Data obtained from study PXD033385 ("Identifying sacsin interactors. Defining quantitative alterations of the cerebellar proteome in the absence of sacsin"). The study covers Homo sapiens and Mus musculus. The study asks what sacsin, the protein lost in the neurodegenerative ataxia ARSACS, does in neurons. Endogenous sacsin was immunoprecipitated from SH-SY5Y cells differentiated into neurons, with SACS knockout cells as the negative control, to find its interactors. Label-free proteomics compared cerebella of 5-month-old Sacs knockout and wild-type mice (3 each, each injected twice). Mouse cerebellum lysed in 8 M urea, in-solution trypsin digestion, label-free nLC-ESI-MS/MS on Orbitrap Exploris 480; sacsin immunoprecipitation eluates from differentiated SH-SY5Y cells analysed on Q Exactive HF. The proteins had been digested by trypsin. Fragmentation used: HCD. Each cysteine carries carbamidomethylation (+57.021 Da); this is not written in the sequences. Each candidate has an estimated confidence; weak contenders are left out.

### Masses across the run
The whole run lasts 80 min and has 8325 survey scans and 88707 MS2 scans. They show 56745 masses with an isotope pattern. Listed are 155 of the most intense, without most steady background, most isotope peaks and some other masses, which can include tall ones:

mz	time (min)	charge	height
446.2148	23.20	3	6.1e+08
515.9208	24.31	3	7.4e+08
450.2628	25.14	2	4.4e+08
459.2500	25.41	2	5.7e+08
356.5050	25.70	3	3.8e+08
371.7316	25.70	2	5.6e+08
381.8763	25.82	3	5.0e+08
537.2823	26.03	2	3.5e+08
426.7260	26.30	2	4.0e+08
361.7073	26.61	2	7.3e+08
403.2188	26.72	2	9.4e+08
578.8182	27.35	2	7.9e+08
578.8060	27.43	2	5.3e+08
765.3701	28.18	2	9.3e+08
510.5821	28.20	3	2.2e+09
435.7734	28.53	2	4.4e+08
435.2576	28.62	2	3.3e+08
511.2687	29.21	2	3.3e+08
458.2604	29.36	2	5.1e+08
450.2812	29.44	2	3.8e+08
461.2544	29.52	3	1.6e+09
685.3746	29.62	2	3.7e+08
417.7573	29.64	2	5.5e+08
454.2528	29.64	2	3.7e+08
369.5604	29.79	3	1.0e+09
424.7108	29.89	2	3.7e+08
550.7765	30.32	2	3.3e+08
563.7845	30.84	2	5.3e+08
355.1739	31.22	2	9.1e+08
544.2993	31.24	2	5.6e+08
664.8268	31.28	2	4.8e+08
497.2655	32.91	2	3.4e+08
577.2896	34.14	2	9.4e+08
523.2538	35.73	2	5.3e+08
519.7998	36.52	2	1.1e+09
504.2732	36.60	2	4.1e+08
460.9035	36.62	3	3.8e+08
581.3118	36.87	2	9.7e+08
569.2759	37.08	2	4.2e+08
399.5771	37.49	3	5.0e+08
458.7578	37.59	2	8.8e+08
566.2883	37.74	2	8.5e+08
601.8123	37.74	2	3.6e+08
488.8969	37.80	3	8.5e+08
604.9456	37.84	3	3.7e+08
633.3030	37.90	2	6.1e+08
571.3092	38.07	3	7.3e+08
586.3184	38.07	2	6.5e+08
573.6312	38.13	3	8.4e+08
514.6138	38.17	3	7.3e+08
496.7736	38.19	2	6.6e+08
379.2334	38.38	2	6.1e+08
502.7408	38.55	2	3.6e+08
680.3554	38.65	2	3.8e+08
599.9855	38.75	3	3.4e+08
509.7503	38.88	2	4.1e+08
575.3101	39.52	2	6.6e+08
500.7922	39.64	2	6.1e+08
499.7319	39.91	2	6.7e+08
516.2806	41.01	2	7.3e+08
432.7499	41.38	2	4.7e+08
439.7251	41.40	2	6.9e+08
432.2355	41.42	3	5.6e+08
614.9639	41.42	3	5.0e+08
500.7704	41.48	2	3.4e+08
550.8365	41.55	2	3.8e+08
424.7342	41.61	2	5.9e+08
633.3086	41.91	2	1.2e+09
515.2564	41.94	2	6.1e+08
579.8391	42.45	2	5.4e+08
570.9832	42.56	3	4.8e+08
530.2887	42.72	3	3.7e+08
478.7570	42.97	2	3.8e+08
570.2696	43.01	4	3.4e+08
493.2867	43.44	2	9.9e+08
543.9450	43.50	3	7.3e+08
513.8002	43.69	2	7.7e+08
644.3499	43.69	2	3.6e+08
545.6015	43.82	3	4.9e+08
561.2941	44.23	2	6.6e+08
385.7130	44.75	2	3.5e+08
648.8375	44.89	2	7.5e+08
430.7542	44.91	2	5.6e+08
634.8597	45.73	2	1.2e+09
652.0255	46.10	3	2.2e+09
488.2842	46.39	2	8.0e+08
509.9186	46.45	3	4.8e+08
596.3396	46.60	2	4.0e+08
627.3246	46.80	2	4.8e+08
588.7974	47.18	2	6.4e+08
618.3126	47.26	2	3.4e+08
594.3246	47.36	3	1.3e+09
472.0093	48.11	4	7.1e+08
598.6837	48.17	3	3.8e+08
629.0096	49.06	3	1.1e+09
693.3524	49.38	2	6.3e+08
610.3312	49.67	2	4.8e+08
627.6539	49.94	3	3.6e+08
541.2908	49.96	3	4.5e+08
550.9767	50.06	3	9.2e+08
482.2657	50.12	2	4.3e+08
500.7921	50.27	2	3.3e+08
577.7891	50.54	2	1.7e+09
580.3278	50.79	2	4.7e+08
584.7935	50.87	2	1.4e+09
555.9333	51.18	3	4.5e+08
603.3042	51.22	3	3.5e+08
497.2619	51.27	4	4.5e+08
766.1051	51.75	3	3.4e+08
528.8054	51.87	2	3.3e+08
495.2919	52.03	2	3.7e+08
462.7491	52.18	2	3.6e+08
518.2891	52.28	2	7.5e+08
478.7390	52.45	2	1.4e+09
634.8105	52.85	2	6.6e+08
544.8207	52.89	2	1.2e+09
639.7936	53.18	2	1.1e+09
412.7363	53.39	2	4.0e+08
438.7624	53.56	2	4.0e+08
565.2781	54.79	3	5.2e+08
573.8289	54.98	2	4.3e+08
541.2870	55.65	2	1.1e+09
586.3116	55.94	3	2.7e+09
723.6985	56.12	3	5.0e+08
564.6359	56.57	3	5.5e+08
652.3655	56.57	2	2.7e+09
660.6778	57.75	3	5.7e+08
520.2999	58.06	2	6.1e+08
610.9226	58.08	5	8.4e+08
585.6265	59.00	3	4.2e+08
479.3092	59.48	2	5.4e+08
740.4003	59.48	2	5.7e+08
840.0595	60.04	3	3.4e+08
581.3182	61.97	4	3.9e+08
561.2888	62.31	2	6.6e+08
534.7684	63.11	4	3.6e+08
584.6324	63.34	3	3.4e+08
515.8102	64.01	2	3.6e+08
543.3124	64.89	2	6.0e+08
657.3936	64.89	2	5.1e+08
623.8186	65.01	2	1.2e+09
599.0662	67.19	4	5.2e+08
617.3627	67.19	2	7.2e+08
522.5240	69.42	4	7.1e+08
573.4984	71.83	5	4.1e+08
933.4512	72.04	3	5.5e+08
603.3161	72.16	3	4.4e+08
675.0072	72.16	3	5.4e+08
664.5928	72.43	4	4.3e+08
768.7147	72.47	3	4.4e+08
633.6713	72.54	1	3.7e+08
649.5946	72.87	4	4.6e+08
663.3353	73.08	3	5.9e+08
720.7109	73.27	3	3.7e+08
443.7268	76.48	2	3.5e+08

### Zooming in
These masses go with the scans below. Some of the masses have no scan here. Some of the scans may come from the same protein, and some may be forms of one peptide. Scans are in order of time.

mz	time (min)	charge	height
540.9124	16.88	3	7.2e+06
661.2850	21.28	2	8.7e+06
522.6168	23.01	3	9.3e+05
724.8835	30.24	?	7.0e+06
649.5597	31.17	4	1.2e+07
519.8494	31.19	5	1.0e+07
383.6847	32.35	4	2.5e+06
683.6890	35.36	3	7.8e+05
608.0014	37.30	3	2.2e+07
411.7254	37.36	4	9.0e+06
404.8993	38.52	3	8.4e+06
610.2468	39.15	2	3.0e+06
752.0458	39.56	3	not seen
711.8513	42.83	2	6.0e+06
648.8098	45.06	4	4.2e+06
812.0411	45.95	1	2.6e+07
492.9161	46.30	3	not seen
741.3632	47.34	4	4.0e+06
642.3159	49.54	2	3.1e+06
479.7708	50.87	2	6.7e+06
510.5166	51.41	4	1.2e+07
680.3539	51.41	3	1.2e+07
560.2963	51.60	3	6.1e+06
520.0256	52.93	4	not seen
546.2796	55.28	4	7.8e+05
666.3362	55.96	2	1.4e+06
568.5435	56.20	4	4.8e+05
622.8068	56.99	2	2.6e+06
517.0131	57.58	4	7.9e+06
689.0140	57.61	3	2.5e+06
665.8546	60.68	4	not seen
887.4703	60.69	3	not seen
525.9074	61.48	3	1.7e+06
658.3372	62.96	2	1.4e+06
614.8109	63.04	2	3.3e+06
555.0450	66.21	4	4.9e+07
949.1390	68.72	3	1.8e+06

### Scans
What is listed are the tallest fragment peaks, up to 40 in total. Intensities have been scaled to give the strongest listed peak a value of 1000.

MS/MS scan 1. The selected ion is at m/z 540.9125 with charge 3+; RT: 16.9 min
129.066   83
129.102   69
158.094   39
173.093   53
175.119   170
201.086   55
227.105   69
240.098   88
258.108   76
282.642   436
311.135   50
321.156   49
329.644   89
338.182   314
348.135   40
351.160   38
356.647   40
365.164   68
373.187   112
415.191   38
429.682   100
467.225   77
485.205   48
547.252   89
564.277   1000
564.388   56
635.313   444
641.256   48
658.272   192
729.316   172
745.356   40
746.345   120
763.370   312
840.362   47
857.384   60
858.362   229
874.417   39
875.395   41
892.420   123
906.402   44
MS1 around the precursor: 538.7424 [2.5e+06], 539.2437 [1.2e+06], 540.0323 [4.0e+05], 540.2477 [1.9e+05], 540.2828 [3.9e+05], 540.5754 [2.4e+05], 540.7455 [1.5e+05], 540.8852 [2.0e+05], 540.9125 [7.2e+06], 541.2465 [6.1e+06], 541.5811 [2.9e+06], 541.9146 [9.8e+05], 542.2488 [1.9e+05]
First choice: NGKDQDAEQAPEYR
Reliability: firm, 99%
Lower-ranked matches: none
Explained peaks: y1+ 175.12; y2+ 338.18; y3+ 467.23; y4+ 564.28; y4++ 282.64; y5+ 635.31; y6+ 763.37; y7+ 892.42; b4+ 415.19; b6+ 658.27; b6++ 329.64; b7+ 729.32; b7++ 365.16; b8+ 858.36; b8++ 429.68; y1-NH3+ 158.09; y2-NH3+ 321.16; y4-NH3+ 547.25; y6-H2O+ 745.36; y6-NH3+ 746.35; y6-H2O++ 373.19; y7-NH3+ 875.40; b6-NH3+ 641.26; b7-NH3++ 356.65; b9-NH3++ 485.21; internal AE-CO 173.09; internal AE 201.09; internal EQ-H2O 240.10; internal EQ 258.11

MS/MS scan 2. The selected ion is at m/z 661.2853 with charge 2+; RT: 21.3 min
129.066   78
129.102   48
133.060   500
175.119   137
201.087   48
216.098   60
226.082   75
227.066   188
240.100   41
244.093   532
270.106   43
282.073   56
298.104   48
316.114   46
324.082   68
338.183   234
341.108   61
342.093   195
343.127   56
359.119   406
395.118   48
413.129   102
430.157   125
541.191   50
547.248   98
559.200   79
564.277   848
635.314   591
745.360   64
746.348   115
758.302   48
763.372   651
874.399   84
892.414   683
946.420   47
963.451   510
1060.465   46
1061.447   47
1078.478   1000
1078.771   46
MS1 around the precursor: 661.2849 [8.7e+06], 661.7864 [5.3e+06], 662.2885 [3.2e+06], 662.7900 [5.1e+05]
Against scan 1, the neutral mass is about 299.16 Da lighter. The peaks in common include that scan's y1+, y2+, y4+, y5+, y6+ and y7+. Shifted by that mass: that scan's b6+ to 359.12 (b3+ here), b7+ to 430.16 (b4+ here), b8+ to 559.20 (b5+ here).
First choice: DQDAEQAPEYR
Reliability: firm, 99%
Lower-ranked matches: none
Explained peaks: y1+ 175.12; y2+ 338.18; y4+ 564.28; y5+ 635.31; y6+ 763.37; y7+ 892.41; y8+ 963.45; y9+ 1078.48; b2+ 244.09; b3+ 359.12; b4+ 430.16; b5+ 559.20; b7+ 758.30; y4-NH3+ 547.25; y6-H2O+ 745.36; y6-NH3+ 746.35; y7-H2O+ 874.40; y8-NH3+ 946.42; y9-H2O+ 1060.47; y9-NH3+ 1061.45; b2-H2O+ 226.08; b2-NH3+ 227.07; b3-H2O+ 341.11; b3-NH3+ 342.09; b4-NH3+ 413.13; b5-H2O+ 541.19; a2+ 216.10; internal AE 201.09; internal DAE-H2O 298.10; internal DAE 316.11

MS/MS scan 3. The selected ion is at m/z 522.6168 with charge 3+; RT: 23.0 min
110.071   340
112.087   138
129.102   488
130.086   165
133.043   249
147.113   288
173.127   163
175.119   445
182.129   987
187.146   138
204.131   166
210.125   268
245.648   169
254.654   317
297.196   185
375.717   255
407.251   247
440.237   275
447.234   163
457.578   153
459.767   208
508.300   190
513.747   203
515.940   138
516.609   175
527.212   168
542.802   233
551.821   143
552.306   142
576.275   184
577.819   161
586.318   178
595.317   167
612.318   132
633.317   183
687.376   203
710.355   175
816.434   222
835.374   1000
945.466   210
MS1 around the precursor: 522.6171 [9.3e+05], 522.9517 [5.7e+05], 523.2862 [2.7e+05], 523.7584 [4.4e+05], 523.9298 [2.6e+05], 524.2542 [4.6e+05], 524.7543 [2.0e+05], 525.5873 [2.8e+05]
First choice: RLHTLEEVNNNVK
Reliability: firm, 99%
Lower-ranked matches: none
Explained peaks: y1+ 147.11; y6+ 687.38; y7+ 816.43; y8+ 945.47; b3+ 407.25; b3++ 204.13; b4+ 508.30; b4++ 254.65; b6++ 375.72; b7++ 440.24; y1-H2O+ 129.10; y1-NH3+ 130.09; b4-H2O++ 245.65; precursor-H2O+++ 516.61; H immonium 110.07; R-NH3 immonium 112.09

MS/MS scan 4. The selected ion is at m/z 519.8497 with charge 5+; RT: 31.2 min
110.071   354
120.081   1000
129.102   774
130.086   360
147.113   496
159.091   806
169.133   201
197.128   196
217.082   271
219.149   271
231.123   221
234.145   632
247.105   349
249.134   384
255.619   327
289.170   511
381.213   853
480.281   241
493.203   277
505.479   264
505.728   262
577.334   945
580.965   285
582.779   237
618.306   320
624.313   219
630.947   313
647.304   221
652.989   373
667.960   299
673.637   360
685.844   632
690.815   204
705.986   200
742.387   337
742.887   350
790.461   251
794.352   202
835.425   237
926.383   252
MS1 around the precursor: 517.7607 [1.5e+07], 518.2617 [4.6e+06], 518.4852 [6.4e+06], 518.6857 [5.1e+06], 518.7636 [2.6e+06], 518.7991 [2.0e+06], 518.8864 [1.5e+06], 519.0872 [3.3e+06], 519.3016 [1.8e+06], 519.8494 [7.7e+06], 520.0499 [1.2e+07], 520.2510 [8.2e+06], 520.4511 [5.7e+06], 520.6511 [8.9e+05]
First choice: KHEDESEAWLHRQNEEPVFSK
Reliability: firm, 99%
Lower-ranked matches: none
Explained peaks: y1+ 147.11; y2+ 234.15; y3+ 381.21; y4+ 480.28; y5+ 577.33; y5++ 289.17; y7+ 835.43; y11++ 685.84; y12++ 742.39; y14+++ 580.97; y16+++ 652.99; b4++ 255.62; b8+ 926.38; b16+++ 673.64; b17+++ 705.99; y1-H2O+ 129.10; y1-NH3+ 130.09; b2-NH3+ 249.13; b4-NH3+ 493.20; b4-NH3++ 247.11; internal PV-CO 169.13; internal PV 197.13; internal ES 217.08; H immonium 110.07; F immonium 120.08; W immonium 159.09; y12++ iso1 742.89

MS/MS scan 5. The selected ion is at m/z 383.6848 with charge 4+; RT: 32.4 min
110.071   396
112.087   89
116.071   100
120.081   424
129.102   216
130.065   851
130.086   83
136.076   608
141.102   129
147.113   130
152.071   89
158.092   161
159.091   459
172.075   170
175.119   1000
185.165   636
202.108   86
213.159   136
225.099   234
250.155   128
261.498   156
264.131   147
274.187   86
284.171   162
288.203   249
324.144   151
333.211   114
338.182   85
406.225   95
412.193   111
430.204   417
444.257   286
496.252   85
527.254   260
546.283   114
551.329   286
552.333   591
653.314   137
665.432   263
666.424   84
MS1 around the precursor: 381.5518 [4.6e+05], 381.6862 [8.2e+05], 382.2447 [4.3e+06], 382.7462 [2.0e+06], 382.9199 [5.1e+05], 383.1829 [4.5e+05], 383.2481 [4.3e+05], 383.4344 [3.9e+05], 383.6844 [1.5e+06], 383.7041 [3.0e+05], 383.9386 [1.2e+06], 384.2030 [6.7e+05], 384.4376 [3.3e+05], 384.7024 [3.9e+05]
First choice: SHIAHWWSPDGT[Dehydrated]R
Reliability: fair, 65%
Lower-ranked matches: SHIAHWWSPD[Dehydrated]GTR (speculative, 25%)
Explained peaks under the best match: y1+ 175.12; y3++ 158.09; y4+ 430.20; y5+ 527.25; y5++ 264.13; b2+ 225.10; b3+ 338.18; b5+ 546.28; y4-H2O+ 412.19; H immonium 110.07; R-NH3 immonium 112.09; W immonium 159.09

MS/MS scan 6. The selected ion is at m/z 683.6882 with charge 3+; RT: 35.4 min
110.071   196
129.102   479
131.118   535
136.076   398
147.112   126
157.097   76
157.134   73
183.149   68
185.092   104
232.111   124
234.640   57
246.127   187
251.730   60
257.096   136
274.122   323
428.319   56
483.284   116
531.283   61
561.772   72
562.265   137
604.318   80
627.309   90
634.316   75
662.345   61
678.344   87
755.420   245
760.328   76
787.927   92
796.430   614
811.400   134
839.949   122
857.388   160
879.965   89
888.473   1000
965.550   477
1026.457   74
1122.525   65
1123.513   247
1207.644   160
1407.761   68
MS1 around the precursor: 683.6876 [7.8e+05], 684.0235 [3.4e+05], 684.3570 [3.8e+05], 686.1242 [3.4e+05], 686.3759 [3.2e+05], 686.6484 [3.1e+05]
First choice: LCPSPSSLGGQPLGGPGSRPK
Reliability: good, 90%
Lower-ranked matches: none
Explained peaks: y1+ 147.11; y8+ 755.42; y10+ 965.55; y10++ 483.28; y13+ 1207.64; y15+ 1407.76; y17++ 796.43; y18++ 839.95; y19++ 888.47; b2+ 274.12; y1-H2O+ 129.10; y17-NH3++ 787.93; y19-NH3++ 879.97; a2+ 246.13; internal PS-CO 157.10; internal PS 185.09

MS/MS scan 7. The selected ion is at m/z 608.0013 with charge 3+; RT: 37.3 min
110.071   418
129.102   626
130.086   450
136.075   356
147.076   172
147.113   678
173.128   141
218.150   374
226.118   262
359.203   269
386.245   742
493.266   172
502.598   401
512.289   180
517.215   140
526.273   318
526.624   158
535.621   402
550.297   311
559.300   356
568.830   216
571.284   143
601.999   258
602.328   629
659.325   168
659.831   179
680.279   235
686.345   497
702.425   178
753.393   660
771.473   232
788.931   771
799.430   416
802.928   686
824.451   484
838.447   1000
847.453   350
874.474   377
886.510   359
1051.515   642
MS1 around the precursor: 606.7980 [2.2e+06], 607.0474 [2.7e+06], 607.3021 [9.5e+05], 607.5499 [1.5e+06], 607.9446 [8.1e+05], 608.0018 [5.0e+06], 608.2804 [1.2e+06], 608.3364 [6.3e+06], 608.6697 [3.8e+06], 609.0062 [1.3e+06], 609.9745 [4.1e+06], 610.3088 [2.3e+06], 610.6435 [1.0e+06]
First choice: RTLEGELHDLRGQVAK
Reliability: good, 90%
Lower-ranked matches: none
Explained peaks: y1+ 147.11; y2+ 218.15; y7++ 386.25; y8+ 886.51; y9++ 512.29; y10++ 568.83; b6+ 686.35; b7+ 799.43; b9+ 1051.52; b13++ 753.39; b14++ 802.93; b15++ 838.45; y1-H2O+ 129.10; y1-NH3+ 130.09; precursor-H2O+++ 602.00; precursor-NH3+++ 602.33; H immonium 110.07

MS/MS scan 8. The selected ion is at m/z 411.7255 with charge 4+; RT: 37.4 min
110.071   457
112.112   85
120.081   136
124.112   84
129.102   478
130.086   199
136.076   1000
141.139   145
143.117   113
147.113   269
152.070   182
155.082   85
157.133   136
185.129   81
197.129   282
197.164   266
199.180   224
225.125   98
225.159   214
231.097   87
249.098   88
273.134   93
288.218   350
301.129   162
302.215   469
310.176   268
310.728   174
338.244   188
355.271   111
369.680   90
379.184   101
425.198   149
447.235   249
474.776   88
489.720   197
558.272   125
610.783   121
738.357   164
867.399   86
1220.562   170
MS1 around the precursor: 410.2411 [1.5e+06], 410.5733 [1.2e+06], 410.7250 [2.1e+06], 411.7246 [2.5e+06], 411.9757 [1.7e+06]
First choice: KIIPTLE[Dehydrated]EYQHYK
Reliability: tentative, 50%
Lower-ranked matches: KIIPTLEE[Dehydrated]YQHYK (speculative, 30%); KIIPT[Dehydrated]LEEYQHYK (speculative, 5%)
Explained peaks under the best match: y1+ 147.11; y2+ 310.18; y3+ 447.24; y5+ 738.36; y5++ 369.68; y6+ 867.40; y7++ 489.72; b3+ 355.27; y1-H2O+ 129.10; y1-NH3+ 130.09; y4-NH3+ 558.27; y6-H2O++ 425.20; b2-NH3+ 225.16; b3-NH3+ 338.24; internal LE[Dehydrated]-CO 197.13; internal LE[Dehydrated] 225.13; internal HY-CO 273.13; internal HY 301.13; H immonium 110.07; Y immonium 136.08

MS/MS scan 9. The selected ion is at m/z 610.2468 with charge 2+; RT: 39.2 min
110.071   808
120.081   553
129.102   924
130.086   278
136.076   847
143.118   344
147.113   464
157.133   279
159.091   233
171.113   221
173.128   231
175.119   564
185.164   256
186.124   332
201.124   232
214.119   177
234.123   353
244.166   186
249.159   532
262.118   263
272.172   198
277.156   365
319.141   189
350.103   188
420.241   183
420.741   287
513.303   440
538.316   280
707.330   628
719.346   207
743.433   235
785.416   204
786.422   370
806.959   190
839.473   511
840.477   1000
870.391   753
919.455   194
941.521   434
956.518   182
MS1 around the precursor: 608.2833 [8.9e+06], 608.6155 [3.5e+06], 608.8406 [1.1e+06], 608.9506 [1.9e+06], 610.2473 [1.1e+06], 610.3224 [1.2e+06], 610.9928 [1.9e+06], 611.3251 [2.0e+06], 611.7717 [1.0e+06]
First choice: DSM[Oxidation]YSQMWR
Reliability: good, 90%
Lower-ranked matches: none
Explained peaks: y1+ 175.12; y5+ 707.33; y6+ 870.39; b3+ 350.10; Y immonium 136.08; W immonium 159.09

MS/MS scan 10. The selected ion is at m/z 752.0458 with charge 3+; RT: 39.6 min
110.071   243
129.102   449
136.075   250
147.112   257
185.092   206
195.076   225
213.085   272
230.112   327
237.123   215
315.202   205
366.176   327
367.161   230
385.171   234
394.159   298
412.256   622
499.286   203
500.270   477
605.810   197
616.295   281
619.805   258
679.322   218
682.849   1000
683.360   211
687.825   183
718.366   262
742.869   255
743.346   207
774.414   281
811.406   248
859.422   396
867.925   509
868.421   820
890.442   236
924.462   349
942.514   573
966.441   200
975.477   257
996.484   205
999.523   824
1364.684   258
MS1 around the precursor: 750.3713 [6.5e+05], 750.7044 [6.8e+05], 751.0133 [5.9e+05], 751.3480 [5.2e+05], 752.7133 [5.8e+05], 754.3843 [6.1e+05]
First choice: TQQGLYQAPGPNPQFQSPPAK
Reliability: firm, 99%
Lower-ranked matches: none
Explained peaks: y1+ 147.11; y3+ 315.20; y4+ 412.26; y5+ 499.29; y7+ 774.41; y9+ 999.52; y9++ 500.27; y11++ 605.81; y13+ 1364.68; y13++ 682.85; y14++ 718.37; b2+ 230.11; b8+ 890.44; y1-H2O+ 129.10; b2-NH3+ 213.09; internal SP 185.09; internal PGPN 366.18; Y immonium 136.08

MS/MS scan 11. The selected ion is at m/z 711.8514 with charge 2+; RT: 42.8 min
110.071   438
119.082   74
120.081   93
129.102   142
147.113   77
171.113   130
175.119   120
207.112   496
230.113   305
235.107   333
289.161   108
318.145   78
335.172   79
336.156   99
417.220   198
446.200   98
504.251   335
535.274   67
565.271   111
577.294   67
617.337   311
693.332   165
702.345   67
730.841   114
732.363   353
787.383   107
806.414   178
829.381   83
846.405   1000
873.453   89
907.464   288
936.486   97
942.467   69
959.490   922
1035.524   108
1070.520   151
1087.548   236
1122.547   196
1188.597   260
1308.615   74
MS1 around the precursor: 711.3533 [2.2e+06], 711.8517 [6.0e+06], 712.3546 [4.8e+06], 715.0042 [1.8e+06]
First choice: SFTQLNDLSGAGGR
Reliability: firm, 99%
Lower-ranked matches: none
Explained peaks: y1+ 175.12; y3+ 289.16; y5+ 417.22; y6+ 504.25; y7+ 617.34; y8+ 732.36; y9+ 846.41; y10+ 959.49; y11+ 1087.55; y12+ 1188.60; b2+ 235.11; b3+ 336.16; b5+ 577.29; y9-NH3+ 829.38; y10-NH3+ 942.47; y11-NH3+ 1070.52; y11-H2O++ 535.27; b3-H2O+ 318.15; b4-H2O+ 446.20; a2+ 207.11; internal TQ 230.11; F immonium 120.08

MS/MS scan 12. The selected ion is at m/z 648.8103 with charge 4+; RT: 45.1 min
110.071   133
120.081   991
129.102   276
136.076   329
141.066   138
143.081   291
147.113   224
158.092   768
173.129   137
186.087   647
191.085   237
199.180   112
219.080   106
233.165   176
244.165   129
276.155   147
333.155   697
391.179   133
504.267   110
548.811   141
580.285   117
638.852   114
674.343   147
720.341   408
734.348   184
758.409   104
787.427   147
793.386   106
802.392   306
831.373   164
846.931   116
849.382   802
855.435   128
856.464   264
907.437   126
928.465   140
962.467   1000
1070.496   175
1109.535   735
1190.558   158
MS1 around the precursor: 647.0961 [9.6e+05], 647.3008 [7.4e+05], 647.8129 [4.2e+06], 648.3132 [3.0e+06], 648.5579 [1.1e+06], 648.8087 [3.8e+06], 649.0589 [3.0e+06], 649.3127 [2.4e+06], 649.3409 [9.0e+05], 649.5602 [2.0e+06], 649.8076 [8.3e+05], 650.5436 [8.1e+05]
First choice: SMSTAMQYCQQGLIHPHTGAVFK
Reliability: good, 90%
Lower-ranked matches: none
Explained peaks: y1+ 147.11; y8+ 856.46; y15++ 846.93; y16++ 928.47; b2+ 219.08; y1-H2O+ 129.10; y14-NH3++ 758.41; a2+ 191.09; H immonium 110.07; F immonium 120.08; Y immonium 136.08
Probable second peptide in the scan: NAFLESELDEK (2+, m/z 647.81): b2+ 186.09; y2+ 276.16; b3+ 333.16; y3+ 391.18; y4+ 504.27; y6+ 720.34; y7+ 849.38; y8+ 962.47; y9+ 1109.54

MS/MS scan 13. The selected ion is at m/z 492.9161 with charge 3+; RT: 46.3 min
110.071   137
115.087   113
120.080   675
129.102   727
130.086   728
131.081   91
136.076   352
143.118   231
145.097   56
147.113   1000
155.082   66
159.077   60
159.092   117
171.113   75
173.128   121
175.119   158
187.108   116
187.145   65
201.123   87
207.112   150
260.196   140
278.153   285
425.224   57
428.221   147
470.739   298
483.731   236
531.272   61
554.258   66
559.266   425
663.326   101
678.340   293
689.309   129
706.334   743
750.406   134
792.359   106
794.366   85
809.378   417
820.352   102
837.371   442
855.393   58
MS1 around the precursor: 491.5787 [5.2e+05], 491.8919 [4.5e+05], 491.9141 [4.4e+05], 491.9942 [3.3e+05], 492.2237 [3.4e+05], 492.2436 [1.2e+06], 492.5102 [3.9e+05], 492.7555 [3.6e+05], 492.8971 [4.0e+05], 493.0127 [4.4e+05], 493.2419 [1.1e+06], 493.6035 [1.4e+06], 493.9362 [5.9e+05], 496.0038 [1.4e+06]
First choice: unknown

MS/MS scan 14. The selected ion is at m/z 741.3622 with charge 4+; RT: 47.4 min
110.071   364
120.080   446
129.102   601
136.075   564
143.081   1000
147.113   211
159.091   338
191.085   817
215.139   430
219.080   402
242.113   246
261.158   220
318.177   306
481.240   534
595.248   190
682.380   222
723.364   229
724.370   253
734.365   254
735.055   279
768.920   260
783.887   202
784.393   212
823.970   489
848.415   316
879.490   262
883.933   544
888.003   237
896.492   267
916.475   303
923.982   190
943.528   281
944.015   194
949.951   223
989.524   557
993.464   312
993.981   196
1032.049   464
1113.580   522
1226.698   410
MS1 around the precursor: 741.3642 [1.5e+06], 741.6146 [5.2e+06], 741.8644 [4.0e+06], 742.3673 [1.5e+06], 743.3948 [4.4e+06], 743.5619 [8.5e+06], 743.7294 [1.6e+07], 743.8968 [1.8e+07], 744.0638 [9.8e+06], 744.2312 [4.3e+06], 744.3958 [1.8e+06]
Against scan 12, the neutral mass is about 370.21 Da heavier. The peaks in common include that scan's b2+ and y1+. Shifted by that mass, divided by the ion's charge: scan 12's y8+ to 1226.70 (y11+ here), y15++ to 1032.05 (y18++ here), y16++ to 1113.58 (y19++ here).
First choice: SMSTAMQYCQQGLIHPHTGAVFKLEK
Reliability: good, 90%
Lower-ranked matches: none
Explained peaks: y1+ 147.11; y11+ 1226.70; y12++ 682.38; y15++ 823.97; y16++ 888.00; y18++ 1032.05; y19++ 1113.58; b2+ 219.08; y1-H2O+ 129.10; y16-NH3++ 879.49; y17-NH3++ 943.53; a2+ 191.09; H immonium 110.07; F immonium 120.08; Y immonium 136.08

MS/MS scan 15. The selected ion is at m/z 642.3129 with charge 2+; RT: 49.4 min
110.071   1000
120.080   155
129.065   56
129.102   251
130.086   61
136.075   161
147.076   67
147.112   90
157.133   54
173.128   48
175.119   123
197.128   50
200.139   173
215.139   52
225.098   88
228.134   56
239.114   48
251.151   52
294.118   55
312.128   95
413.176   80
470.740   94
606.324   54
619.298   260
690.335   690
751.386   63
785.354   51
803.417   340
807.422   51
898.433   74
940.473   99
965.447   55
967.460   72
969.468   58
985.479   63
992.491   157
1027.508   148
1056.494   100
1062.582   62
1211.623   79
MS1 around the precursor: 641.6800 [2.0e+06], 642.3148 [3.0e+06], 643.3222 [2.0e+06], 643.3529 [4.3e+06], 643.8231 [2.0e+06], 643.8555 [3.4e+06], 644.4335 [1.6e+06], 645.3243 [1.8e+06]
First choice: NISAM[Oxidation]GLYWGR
Reliability: good, 90%
Lower-ranked matches: none
Explained peaks: y1+ 175.12; y6+ 751.39; y7+ 898.43; y8+ 969.47; y9+ 1056.49; b2+ 228.13; y9-CH4SO+ 992.49; a2+ 200.14; Y immonium 136.08

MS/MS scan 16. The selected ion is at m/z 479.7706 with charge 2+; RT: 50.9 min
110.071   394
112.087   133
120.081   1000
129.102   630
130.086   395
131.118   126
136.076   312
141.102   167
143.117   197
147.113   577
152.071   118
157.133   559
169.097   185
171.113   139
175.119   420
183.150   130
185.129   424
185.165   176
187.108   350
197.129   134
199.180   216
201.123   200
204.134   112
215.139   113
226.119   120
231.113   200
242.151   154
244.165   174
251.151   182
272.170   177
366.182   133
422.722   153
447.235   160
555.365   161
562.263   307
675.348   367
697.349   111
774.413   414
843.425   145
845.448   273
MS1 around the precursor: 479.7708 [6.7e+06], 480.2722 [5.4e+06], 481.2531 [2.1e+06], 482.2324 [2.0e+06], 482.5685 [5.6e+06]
First choice: LAVLDWNK
Reliability: firm, 99%
Lower-ranked matches: none
Explained peaks: y1+ 147.11; y3+ 447.24; y4+ 562.26; y5+ 675.35; y6+ 774.41; y7+ 845.45; b2+ 185.13; y1-H2O+ 129.10; y1-NH3+ 130.09; a2+ 157.13

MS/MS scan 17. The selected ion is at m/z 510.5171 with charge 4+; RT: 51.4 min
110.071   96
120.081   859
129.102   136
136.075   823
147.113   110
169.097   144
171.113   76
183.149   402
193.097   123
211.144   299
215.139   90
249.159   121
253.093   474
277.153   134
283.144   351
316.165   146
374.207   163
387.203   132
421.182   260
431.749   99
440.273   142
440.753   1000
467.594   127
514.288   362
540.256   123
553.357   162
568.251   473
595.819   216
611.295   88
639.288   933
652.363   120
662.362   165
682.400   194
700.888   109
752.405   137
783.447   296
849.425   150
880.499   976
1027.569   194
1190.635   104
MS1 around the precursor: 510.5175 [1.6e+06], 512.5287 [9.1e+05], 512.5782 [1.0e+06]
First choice: DHPAFAPLYFPTELHRK
Reliability: firm, 99%
Lower-ranked matches: none
Explained peaks: y1+ 147.11; y3+ 440.27; y4+ 553.36; y5+ 682.40; y6+ 783.45; y7+ 880.50; y7++ 440.75; y8+ 1027.57; y8++ 514.29; y9+ 1190.64; y9++ 595.82; y10++ 652.36; y11++ 700.89; y11+++ 467.59; b2+ 253.09; b4+ 421.18; b5+ 568.25; b6+ 639.29; b8+ 849.43; y1-H2O+ 129.10; y7-H2O++ 431.75; a5+ 540.26; a6+ 611.30; internal PA 169.10; internal PL-CO 183.15; internal PL 211.14; internal LY-CO 249.16; internal LY 277.15; internal PAF 316.17; internal PLY 374.21; internal PAFA 387.20; H immonium 110.07; F immonium 120.08; Y immonium 136.08

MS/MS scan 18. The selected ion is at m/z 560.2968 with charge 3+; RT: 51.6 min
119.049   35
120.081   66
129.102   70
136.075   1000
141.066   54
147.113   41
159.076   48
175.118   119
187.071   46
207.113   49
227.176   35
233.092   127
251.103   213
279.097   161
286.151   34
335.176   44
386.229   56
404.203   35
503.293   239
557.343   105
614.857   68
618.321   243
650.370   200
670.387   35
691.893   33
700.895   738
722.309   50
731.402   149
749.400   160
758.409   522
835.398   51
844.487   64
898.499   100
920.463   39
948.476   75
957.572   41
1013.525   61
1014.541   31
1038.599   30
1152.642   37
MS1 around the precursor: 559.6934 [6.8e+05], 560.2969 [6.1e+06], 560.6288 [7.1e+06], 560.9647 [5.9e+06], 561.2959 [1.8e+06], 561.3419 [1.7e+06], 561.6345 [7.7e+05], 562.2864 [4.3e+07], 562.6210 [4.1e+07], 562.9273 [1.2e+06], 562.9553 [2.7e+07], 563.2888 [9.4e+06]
First choice: YDTADRILIDSIQR
Reliability: firm, 99%
Lower-ranked matches: none
Explained peaks: y1+ 175.12; y4+ 503.29; y5+ 618.32; y6+ 731.40; y7+ 844.49; y8+ 957.57; y9++ 557.34; y10++ 614.86; y11++ 650.37; y12++ 700.90; y13++ 758.41; b2+ 279.10; b6+ 722.31; b7+ 835.40; b8+ 948.48; y2-NH3+ 286.15; y12-H2O++ 691.89; y13-H2O++ 749.40; a2+ 251.10; internal AD-CO 159.08; internal AD 187.07; internal IL 227.18; Y immonium 136.08

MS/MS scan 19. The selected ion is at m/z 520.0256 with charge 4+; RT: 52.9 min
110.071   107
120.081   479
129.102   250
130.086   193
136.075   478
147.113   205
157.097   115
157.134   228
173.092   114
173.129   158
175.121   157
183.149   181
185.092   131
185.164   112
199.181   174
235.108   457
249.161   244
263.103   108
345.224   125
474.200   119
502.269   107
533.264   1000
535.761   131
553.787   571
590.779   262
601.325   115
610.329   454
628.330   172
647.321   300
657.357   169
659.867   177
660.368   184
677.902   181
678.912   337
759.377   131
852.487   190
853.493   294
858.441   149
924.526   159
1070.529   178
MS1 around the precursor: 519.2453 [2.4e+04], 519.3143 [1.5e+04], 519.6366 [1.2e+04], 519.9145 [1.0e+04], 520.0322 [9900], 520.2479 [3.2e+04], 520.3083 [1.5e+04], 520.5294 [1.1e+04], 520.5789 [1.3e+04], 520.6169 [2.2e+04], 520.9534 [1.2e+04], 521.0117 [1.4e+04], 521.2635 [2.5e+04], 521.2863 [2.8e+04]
First choice: KLEQEMVLSQAFGRDLGR
Reliability: good, 90%
Lower-ranked matches: none
Explained peaks: y1+ 175.12; y3+ 345.22; y10++ 553.79; y11++ 610.33; y12++ 659.87; b5+ 628.33; b6+ 759.38; b7+ 858.44; y11-H2O++ 601.33; F immonium 120.08; y12++ iso1 660.37

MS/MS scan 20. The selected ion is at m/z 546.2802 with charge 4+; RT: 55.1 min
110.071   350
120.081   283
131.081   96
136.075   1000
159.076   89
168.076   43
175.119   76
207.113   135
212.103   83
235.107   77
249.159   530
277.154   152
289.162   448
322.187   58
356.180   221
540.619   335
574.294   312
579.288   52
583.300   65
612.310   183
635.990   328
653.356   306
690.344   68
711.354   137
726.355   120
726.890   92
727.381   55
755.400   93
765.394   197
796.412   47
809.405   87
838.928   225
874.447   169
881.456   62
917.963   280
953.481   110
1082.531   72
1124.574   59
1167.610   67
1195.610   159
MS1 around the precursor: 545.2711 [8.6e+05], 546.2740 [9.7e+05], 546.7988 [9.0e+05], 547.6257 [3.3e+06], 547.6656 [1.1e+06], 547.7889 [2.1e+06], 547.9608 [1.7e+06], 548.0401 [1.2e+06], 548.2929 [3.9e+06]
First choice: LYASAFSERYLGLHGLDNR
Reliability: firm, 99%
Lower-ranked matches: none
Explained peaks: y1+ 175.12; y2+ 289.16; y5+ 574.29; y6+ 711.35; y6++ 356.18; y8+ 881.46; y13++ 765.39; y14++ 838.93; y15++ 874.45; y15+++ 583.30; y16++ 917.96; y16+++ 612.31; y17++ 953.48; y17+++ 635.99; y18+++ 690.34; b2+ 277.15; b13-H2O++ 727.38; a2+ 249.16; internal AS-CO 131.08; internal AS 159.08; internal YA-CO 207.11; internal YA 235.11; H immonium 110.07; F immonium 120.08; Y immonium 136.08

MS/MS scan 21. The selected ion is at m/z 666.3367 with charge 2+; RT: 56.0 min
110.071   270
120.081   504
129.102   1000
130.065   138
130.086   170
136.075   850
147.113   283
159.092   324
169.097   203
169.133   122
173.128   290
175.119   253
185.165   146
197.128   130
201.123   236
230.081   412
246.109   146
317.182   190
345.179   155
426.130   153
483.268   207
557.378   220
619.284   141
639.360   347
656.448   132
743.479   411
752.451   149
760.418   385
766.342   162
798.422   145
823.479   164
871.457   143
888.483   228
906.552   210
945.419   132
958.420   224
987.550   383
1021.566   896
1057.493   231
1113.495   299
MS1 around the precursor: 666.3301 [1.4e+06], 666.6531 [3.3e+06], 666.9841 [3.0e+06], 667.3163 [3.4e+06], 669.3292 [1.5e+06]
First choice: YM[Oxidation]DYSVGVLLR
Reliability: firm, 99%
Lower-ranked matches: none
Explained peaks: y1+ 175.12; y5+ 557.38; y6+ 656.45; y7+ 743.48; y8+ 906.55; y9+ 1021.57; b3+ 426.13; Y immonium 136.08

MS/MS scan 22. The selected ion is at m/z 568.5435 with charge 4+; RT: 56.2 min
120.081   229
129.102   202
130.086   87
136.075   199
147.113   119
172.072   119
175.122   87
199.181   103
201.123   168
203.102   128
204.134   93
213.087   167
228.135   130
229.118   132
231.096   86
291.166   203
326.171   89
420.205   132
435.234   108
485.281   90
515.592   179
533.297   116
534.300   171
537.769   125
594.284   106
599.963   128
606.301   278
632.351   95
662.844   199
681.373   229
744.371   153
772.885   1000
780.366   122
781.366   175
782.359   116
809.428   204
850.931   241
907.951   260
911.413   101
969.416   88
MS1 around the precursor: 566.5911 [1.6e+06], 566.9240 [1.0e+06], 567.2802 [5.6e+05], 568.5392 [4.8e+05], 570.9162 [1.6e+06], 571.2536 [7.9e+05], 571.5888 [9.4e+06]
First choice: ETLLNGVGYLHEGLSPMERR
Reliability: good, 90%
Lower-ranked matches: none
Explained peaks: y1+ 175.12; y9++ 537.77; y10++ 606.30; y11++ 662.84; y12++ 744.37; y13++ 772.89; y13+++ 515.59; y15++ 850.93; y16++ 907.95; b2+ 231.10; b2-H2O+ 213.09; b3-H2O+ 326.17; a2+ 203.10; internal NG 172.07; internal LS 201.12; internal LN 228.14; Y immonium 136.08

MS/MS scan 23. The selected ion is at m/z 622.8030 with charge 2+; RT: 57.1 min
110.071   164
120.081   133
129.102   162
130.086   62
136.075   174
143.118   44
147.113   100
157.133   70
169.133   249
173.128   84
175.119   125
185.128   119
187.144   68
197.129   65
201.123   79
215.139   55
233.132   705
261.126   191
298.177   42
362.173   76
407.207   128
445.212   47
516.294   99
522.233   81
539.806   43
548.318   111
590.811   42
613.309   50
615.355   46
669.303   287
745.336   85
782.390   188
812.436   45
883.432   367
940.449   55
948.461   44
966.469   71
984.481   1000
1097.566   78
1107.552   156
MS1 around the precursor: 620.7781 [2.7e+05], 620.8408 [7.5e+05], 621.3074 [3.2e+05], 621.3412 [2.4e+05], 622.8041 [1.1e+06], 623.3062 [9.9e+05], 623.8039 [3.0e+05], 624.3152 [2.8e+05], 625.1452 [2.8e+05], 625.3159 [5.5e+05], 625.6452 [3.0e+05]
First choice: M[Oxidation]ITTLFDTMR
Reliability: firm, 99%
Lower-ranked matches: none
Explained peaks: y1+ 175.12; y3+ 407.21; y4+ 522.23; y5+ 669.30; y6+ 782.39; y7+ 883.43; y8+ 984.48; y9+ 1097.57; b2+ 261.13; b3+ 362.17; y8-H2O+ 966.47; b2-CH4SO+ 197.13; b3-CH4SO+ 298.18; b4-H2O+ 445.21; a2+ 233.13; internal IT-CO 187.14; internal IT 215.14; F immonium 120.08

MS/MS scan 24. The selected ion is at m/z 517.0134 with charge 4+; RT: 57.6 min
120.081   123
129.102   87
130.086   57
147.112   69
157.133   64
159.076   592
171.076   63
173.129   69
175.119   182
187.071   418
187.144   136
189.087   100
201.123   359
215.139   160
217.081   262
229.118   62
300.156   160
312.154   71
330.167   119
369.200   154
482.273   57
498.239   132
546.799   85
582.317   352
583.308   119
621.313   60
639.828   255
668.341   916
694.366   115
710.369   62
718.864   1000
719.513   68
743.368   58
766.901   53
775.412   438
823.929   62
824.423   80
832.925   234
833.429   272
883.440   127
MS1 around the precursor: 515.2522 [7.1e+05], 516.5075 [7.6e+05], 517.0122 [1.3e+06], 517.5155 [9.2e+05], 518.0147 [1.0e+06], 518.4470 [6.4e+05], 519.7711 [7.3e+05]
First choice: DALTDLTGDAERLPVEGHR
Reliability: firm, 99%
Lower-ranked matches: none
Explained peaks: y1+ 175.12; y3+ 369.20; y4+ 498.24; y6+ 694.37; y8++ 482.27; y9++ 546.80; y10++ 582.32; y11++ 639.83; y12++ 668.34; y13++ 718.86; y14++ 775.41; y15++ 832.93; y16++ 883.44; b2+ 187.07; b3+ 300.16; y14-NH3++ 766.90; y15-H2O++ 823.93; y15-NH3++ 824.42; a2+ 159.08; internal LT-CO 187.14; internal TD-CO 189.09; internal DL-CO 201.12; internal LT 215.14; internal TD 217.08; internal DL 229.12; internal LTD-H2O 312.15; internal LTD 330.17; y15++ iso1 833.43

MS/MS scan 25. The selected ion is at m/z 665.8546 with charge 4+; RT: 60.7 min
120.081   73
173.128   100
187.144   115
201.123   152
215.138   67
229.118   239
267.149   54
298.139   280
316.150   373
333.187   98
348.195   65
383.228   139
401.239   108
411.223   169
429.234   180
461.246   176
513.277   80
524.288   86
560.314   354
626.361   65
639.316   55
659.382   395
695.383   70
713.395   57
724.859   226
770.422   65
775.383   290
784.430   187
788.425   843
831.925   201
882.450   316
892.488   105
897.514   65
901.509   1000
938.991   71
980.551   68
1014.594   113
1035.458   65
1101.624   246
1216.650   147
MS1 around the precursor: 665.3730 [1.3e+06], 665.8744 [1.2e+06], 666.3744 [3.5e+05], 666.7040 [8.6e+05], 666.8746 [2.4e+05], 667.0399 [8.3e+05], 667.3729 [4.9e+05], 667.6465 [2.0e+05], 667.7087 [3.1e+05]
First choice: RADIGISALTITPDRENVVDFTTR
Reliability: good, 90%
Lower-ranked matches: none
Explained peaks: y4+ 524.29; y12++ 724.86; y13++ 775.38; y14++ 831.93; y15++ 882.45; y16++ 938.99; b5+ 513.28; b6+ 626.36; b7+ 713.40; b8+ 784.43; b9+ 897.51; b7-H2O+ 695.38; b7-H2O++ 348.20; b10-H2O+ 980.55; F immonium 120.08

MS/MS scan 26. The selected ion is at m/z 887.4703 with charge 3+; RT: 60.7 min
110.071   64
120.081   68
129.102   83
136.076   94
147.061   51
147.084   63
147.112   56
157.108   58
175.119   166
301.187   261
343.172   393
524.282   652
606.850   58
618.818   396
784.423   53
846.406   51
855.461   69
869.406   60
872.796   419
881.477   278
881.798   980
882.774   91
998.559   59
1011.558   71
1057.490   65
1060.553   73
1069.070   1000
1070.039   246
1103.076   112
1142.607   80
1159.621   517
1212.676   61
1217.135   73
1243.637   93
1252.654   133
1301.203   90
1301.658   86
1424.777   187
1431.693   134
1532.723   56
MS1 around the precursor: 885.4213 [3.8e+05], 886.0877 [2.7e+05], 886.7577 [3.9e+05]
First choice: RADIGISALTITPDRENVVDFTTR
Reliability: firm, 99%
Lower-ranked matches: none
Explained peaks: y1+ 175.12; y4+ 524.28; y10++ 618.82; y20++ 1103.08; y21++ 1159.62; y22++ 1217.14; y23++ 1252.65; b3+ 343.17; b8+ 784.42; b10+ 998.56; b12+ 1212.68; b12++ 606.85; b14+ 1424.78; b16++ 855.46; b19++ 1011.56; b20++ 1069.07; b21++ 1142.61; b23++ 1243.64; y1-H2O+ 157.11; y12-NH3+ 1431.69; y13-NH3+ 1532.72; b20-NH3++ 1060.55; precursor-H2O+++ 881.48; precursor-NH3+++ 881.80; F immonium 120.08

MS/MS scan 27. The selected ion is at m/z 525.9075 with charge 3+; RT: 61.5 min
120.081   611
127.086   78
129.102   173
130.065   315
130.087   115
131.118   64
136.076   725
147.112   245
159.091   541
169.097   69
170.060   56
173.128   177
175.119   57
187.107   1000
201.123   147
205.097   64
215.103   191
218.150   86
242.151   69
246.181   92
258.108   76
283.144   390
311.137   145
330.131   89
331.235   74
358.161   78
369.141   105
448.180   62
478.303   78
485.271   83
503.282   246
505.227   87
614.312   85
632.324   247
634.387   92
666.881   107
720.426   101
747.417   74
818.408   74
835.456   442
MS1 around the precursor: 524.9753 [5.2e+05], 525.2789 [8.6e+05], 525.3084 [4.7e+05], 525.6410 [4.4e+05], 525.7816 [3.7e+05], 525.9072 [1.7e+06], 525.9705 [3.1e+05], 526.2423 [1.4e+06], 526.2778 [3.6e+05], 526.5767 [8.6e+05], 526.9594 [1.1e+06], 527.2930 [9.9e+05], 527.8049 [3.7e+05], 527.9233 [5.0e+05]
First choice: YFFGENWEEQVK
Reliability: firm, 99%
Lower-ranked matches: none
Explained peaks: y1+ 147.11; y2+ 246.18; y4+ 503.28; y5+ 632.32; y6+ 818.41; b2+ 311.14; y1-H2O+ 129.10; y1-NH3+ 130.09; y4-H2O+ 485.27; y5-H2O+ 614.31; a2+ 283.14; internal FG 205.10; internal EQ 258.11; internal FGEN 448.18; F immonium 120.08; Y immonium 136.08; W immonium 159.09

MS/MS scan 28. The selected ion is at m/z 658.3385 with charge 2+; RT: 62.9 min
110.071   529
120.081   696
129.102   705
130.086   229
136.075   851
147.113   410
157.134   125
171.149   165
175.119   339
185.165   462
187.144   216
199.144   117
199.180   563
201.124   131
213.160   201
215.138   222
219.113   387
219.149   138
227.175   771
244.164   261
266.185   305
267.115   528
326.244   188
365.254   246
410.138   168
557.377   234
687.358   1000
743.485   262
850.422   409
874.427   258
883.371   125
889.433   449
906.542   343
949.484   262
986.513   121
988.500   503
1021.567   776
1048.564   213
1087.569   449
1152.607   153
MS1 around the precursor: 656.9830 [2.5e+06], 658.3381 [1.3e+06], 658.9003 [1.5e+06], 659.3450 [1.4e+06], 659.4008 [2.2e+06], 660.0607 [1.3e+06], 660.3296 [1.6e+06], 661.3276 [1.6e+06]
Compared with scan 21, the neutral mass is about 16.00 Da lighter. Shared peaks include that scan's y1+, y5+, y8+ and y9+. Shifted by that mass: that scan's b3+ to 410.14.
First choice: YMDYSVGVLLR
Reliability: firm, 99%
Lower-ranked matches: none
Explained peaks: y1+ 175.12; y5+ 557.38; y8+ 906.54; y9+ 1021.57; y10+ 1152.61; b3+ 410.14; a2+ 267.12; internal VLL 326.24; Y immonium 136.08

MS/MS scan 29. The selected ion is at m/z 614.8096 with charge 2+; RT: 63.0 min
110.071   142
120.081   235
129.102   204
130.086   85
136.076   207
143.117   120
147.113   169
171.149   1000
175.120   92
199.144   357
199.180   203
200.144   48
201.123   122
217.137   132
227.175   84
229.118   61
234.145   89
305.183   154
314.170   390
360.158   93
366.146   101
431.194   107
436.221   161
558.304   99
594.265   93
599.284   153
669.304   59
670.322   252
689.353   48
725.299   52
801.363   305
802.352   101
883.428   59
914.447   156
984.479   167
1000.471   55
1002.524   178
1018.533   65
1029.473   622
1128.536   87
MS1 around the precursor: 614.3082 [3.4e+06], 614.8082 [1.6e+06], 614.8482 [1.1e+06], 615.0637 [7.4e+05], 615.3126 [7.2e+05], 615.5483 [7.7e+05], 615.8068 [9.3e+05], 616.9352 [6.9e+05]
Relative to scan 23, the neutral mass is about 15.99 Da lighter. Shared peaks include that scan's y1+, y5+, y7+ and y8+.
First choice: MITTLFDTMR
Reliability: fair, 80%
Lower-ranked matches: none
Explained peaks: y1+ 175.12; y5+ 669.30; y7+ 883.43; y8+ 984.48; a2+ 217.14; F immonium 120.08

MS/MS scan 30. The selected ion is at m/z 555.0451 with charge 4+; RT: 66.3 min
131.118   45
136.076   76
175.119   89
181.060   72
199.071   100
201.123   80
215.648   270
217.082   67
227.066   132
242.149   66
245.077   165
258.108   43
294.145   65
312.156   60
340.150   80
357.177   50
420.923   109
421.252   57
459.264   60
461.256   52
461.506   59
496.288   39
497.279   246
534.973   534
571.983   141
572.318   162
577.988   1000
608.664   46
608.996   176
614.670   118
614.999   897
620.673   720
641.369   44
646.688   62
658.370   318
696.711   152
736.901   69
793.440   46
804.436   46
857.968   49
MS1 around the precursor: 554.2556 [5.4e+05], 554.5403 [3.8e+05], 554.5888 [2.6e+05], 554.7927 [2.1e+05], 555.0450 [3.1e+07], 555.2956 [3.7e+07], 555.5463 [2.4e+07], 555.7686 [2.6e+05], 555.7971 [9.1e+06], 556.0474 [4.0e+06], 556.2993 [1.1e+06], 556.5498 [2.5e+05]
First choice: EDLQELNDRLAVYIDRVR
Reliability: firm, 99%
Lower-ranked matches: none
Explained peaks: y1+ 175.12; y3++ 215.65; y8++ 496.29; y10+++ 420.92; y11+++ 459.26; y12+++ 497.28; y13+++ 534.97; y14+++ 577.99; y15+++ 620.67; y16+++ 658.37; y17+++ 696.71; b2+ 245.08; y5-NH3+ 641.37; y6-NH3+ 804.44; y12-NH3++ 736.90; y13-NH3++ 793.44; y14-NH3++ 857.97; b2-H2O+ 227.07; b3-H2O+ 340.15; a2+ 217.08; internal LQ 242.15; internal QE 258.11; internal DLQ 357.18; Y immonium 136.08

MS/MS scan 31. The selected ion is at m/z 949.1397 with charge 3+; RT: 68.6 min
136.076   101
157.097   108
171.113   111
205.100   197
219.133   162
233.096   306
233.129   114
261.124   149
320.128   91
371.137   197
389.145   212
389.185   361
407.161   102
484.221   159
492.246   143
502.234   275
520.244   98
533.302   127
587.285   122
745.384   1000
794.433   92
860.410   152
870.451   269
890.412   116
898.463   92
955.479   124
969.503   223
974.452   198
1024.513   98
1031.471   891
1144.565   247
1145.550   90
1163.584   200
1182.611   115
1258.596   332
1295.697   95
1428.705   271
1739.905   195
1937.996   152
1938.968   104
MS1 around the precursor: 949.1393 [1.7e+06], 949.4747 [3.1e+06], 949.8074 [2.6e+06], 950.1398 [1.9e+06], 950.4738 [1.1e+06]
First choice: TMSSIPYQPTPTLGLNLGNDPDRGTSI
Reliability: firm, 99%
Lower-ranked matches: none
Explained peaks: y2+ 219.13; y5+ 533.30; y7+ 745.38; y8+ 860.41; y9+ 974.45; y10+ 1031.47; y11+ 1144.57; y12+ 1258.60; y14+ 1428.71; y17+ 1739.91; y17++ 870.45; y19+ 1938.00; y19++ 969.50; y22++ 1163.58; b2+ 233.10; b3+ 320.13; b4+ 407.16; b5+ 520.24; y20-H2O++ 1024.51; b4-H2O+ 389.15; b5-H2O+ 502.23; b8-H2O+ 890.41; a2+ 205.10; a5+ 492.25; internal LG 171.11; internal PY-CO 233.13; internal PY 261.12; internal PYQ 389.19; internal PYQPT 587.29; Y immonium 136.08

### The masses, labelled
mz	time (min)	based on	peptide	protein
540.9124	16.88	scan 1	NGKDQDAEQAPEYR	Mog
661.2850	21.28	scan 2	DQDAEQAPEYR	Mog
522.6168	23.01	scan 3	RLHTLEEVNNNVK	Gga3
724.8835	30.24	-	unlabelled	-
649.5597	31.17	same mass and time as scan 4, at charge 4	KHEDESEAWLHRQNEEPVFSK	Dpp6
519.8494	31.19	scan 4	KHEDESEAWLHRQNEEPVFSK	Dpp6
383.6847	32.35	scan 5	SHIAHWWSPDGT[Dehydrated]R (site uncertain)	Dpp6
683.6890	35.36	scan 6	LCPSPSSLGGQPLGGPGSRPK	Cacna1g
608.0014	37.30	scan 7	RTLEGELHDLRGQVAK	Lmna
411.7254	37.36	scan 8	KIIPTLE[Dehydrated]EYQHYK (site uncertain)	a variant or close relative of Hnrnpk
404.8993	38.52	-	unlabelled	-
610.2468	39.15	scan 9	DSM[Oxidation]YSQMWR	Grid2
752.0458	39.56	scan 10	TQQGLYQAPGPNPQFQSPPAK	Bcar1
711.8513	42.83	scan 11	SFTQLNDLSGAGGR	Cacna1g
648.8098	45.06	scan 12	SMSTAMQYCQQGLIHPHTGAVFK	Cryzl2
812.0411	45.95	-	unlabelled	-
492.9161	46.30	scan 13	unlabelled	-
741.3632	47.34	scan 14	SMSTAMQYCQQGLIHPHTGAVFKLEK	Cryzl2
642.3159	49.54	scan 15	NISAM[Oxidation]GLYWGR	Cryzl2
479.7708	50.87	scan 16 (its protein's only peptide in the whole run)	LAVLDWNK	Sat2 (rests on one peptide)
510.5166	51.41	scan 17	DHPAFAPLYFPTELHRK	Hmox2
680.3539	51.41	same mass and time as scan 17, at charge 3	DHPAFAPLYFPTELHRK	Hmox2
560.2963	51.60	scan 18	YDTADRILIDSIQR	Ermp1
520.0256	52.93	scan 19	KLEQEMVLSQAFGRDLGR	Dagla
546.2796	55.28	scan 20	LYASAFSERYLGLHGLDNR	Dpp6
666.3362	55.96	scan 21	YM[Oxidation]DYSVGVLLR	Grid2
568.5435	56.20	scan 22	ETLLNGVGYLHEGLSPMERR	Snrnp200
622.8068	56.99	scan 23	M[Oxidation]ITTLFDTMR	Grid2
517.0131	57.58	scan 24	DALTDLTGDAERLPVEGHR	Dagla
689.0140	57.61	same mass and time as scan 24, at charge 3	DALTDLTGDAERLPVEGHR	Dagla
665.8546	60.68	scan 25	RADIGISALTITPDRENVVDFTTR	Grid2
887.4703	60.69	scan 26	RADIGISALTITPDRENVVDFTTR	Grid2
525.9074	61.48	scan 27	YFFGENWEEQVK	Hmox2
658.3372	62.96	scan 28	YMDYSVGVLLR	Grid2
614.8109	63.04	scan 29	MITTLFDTMR (uncertain)	Grid2, if the peptide is right
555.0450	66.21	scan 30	EDLQELNDRLAVYIDRVR	Lmna
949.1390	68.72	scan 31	TMSSIPYQPTPTLGLNLGNDPDRGTSI	Grid2

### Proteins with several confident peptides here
- Scans 1 and 2: 2 peptides of Myelin-oligodendrocyte glycoprotein (Mog, Q61885). These scans cover residues 81-94 of its 246 residues.
- Scans 4, 5 and 20: 3 peptides of A-type potassium channel modulatory protein DPP6 (Dpp6, Q9Z218). These scans cover residues 239-251, 360-380 and 686-704 of its 804 residues.
- Scans 6 and 11: 2 peptides of Voltage-dependent T-type calcium channel subunit alpha (Cacna1g, Q5SUF7). These scans cover residues 18-31 and 2287-2307 of its 2381 residues.
- Scans 7 and 30: 2 peptides of Prelamin-A/C (Lmna, P48678). These scans cover residues 33-50 and 156-171 of its 665 residues.
- Scans 9, 21, 23, 25, 26, 28 and 31: 5 peptides of Glutamate receptor ionotropic, delta-2 (Grid2, Q61625). These scans cover residues 207-216, 516-550, 702-710 and 981-1007 of its 1007 residues. Scan 29 may belong here too.
- Scans 12, 14 and 15: 3 peptides of Quinone oxidoreductase-like protein 2 (Cryzl2, Q3UNZ8). These scans cover residues 281-291 and 303-328 of its 350 residues.
- Scans 17 and 27: 2 peptides of Heme oxygenase 2 (Hmox2, O70252). These scans cover residues 89-105 and 114-125 of its 315 residues.
- Scans 19 and 24: 2 peptides of Diacylglycerol lipase-alpha (Dagla, Q6WQJ1). These scans cover residues 405-423 and 442-459 of its 1044 residues.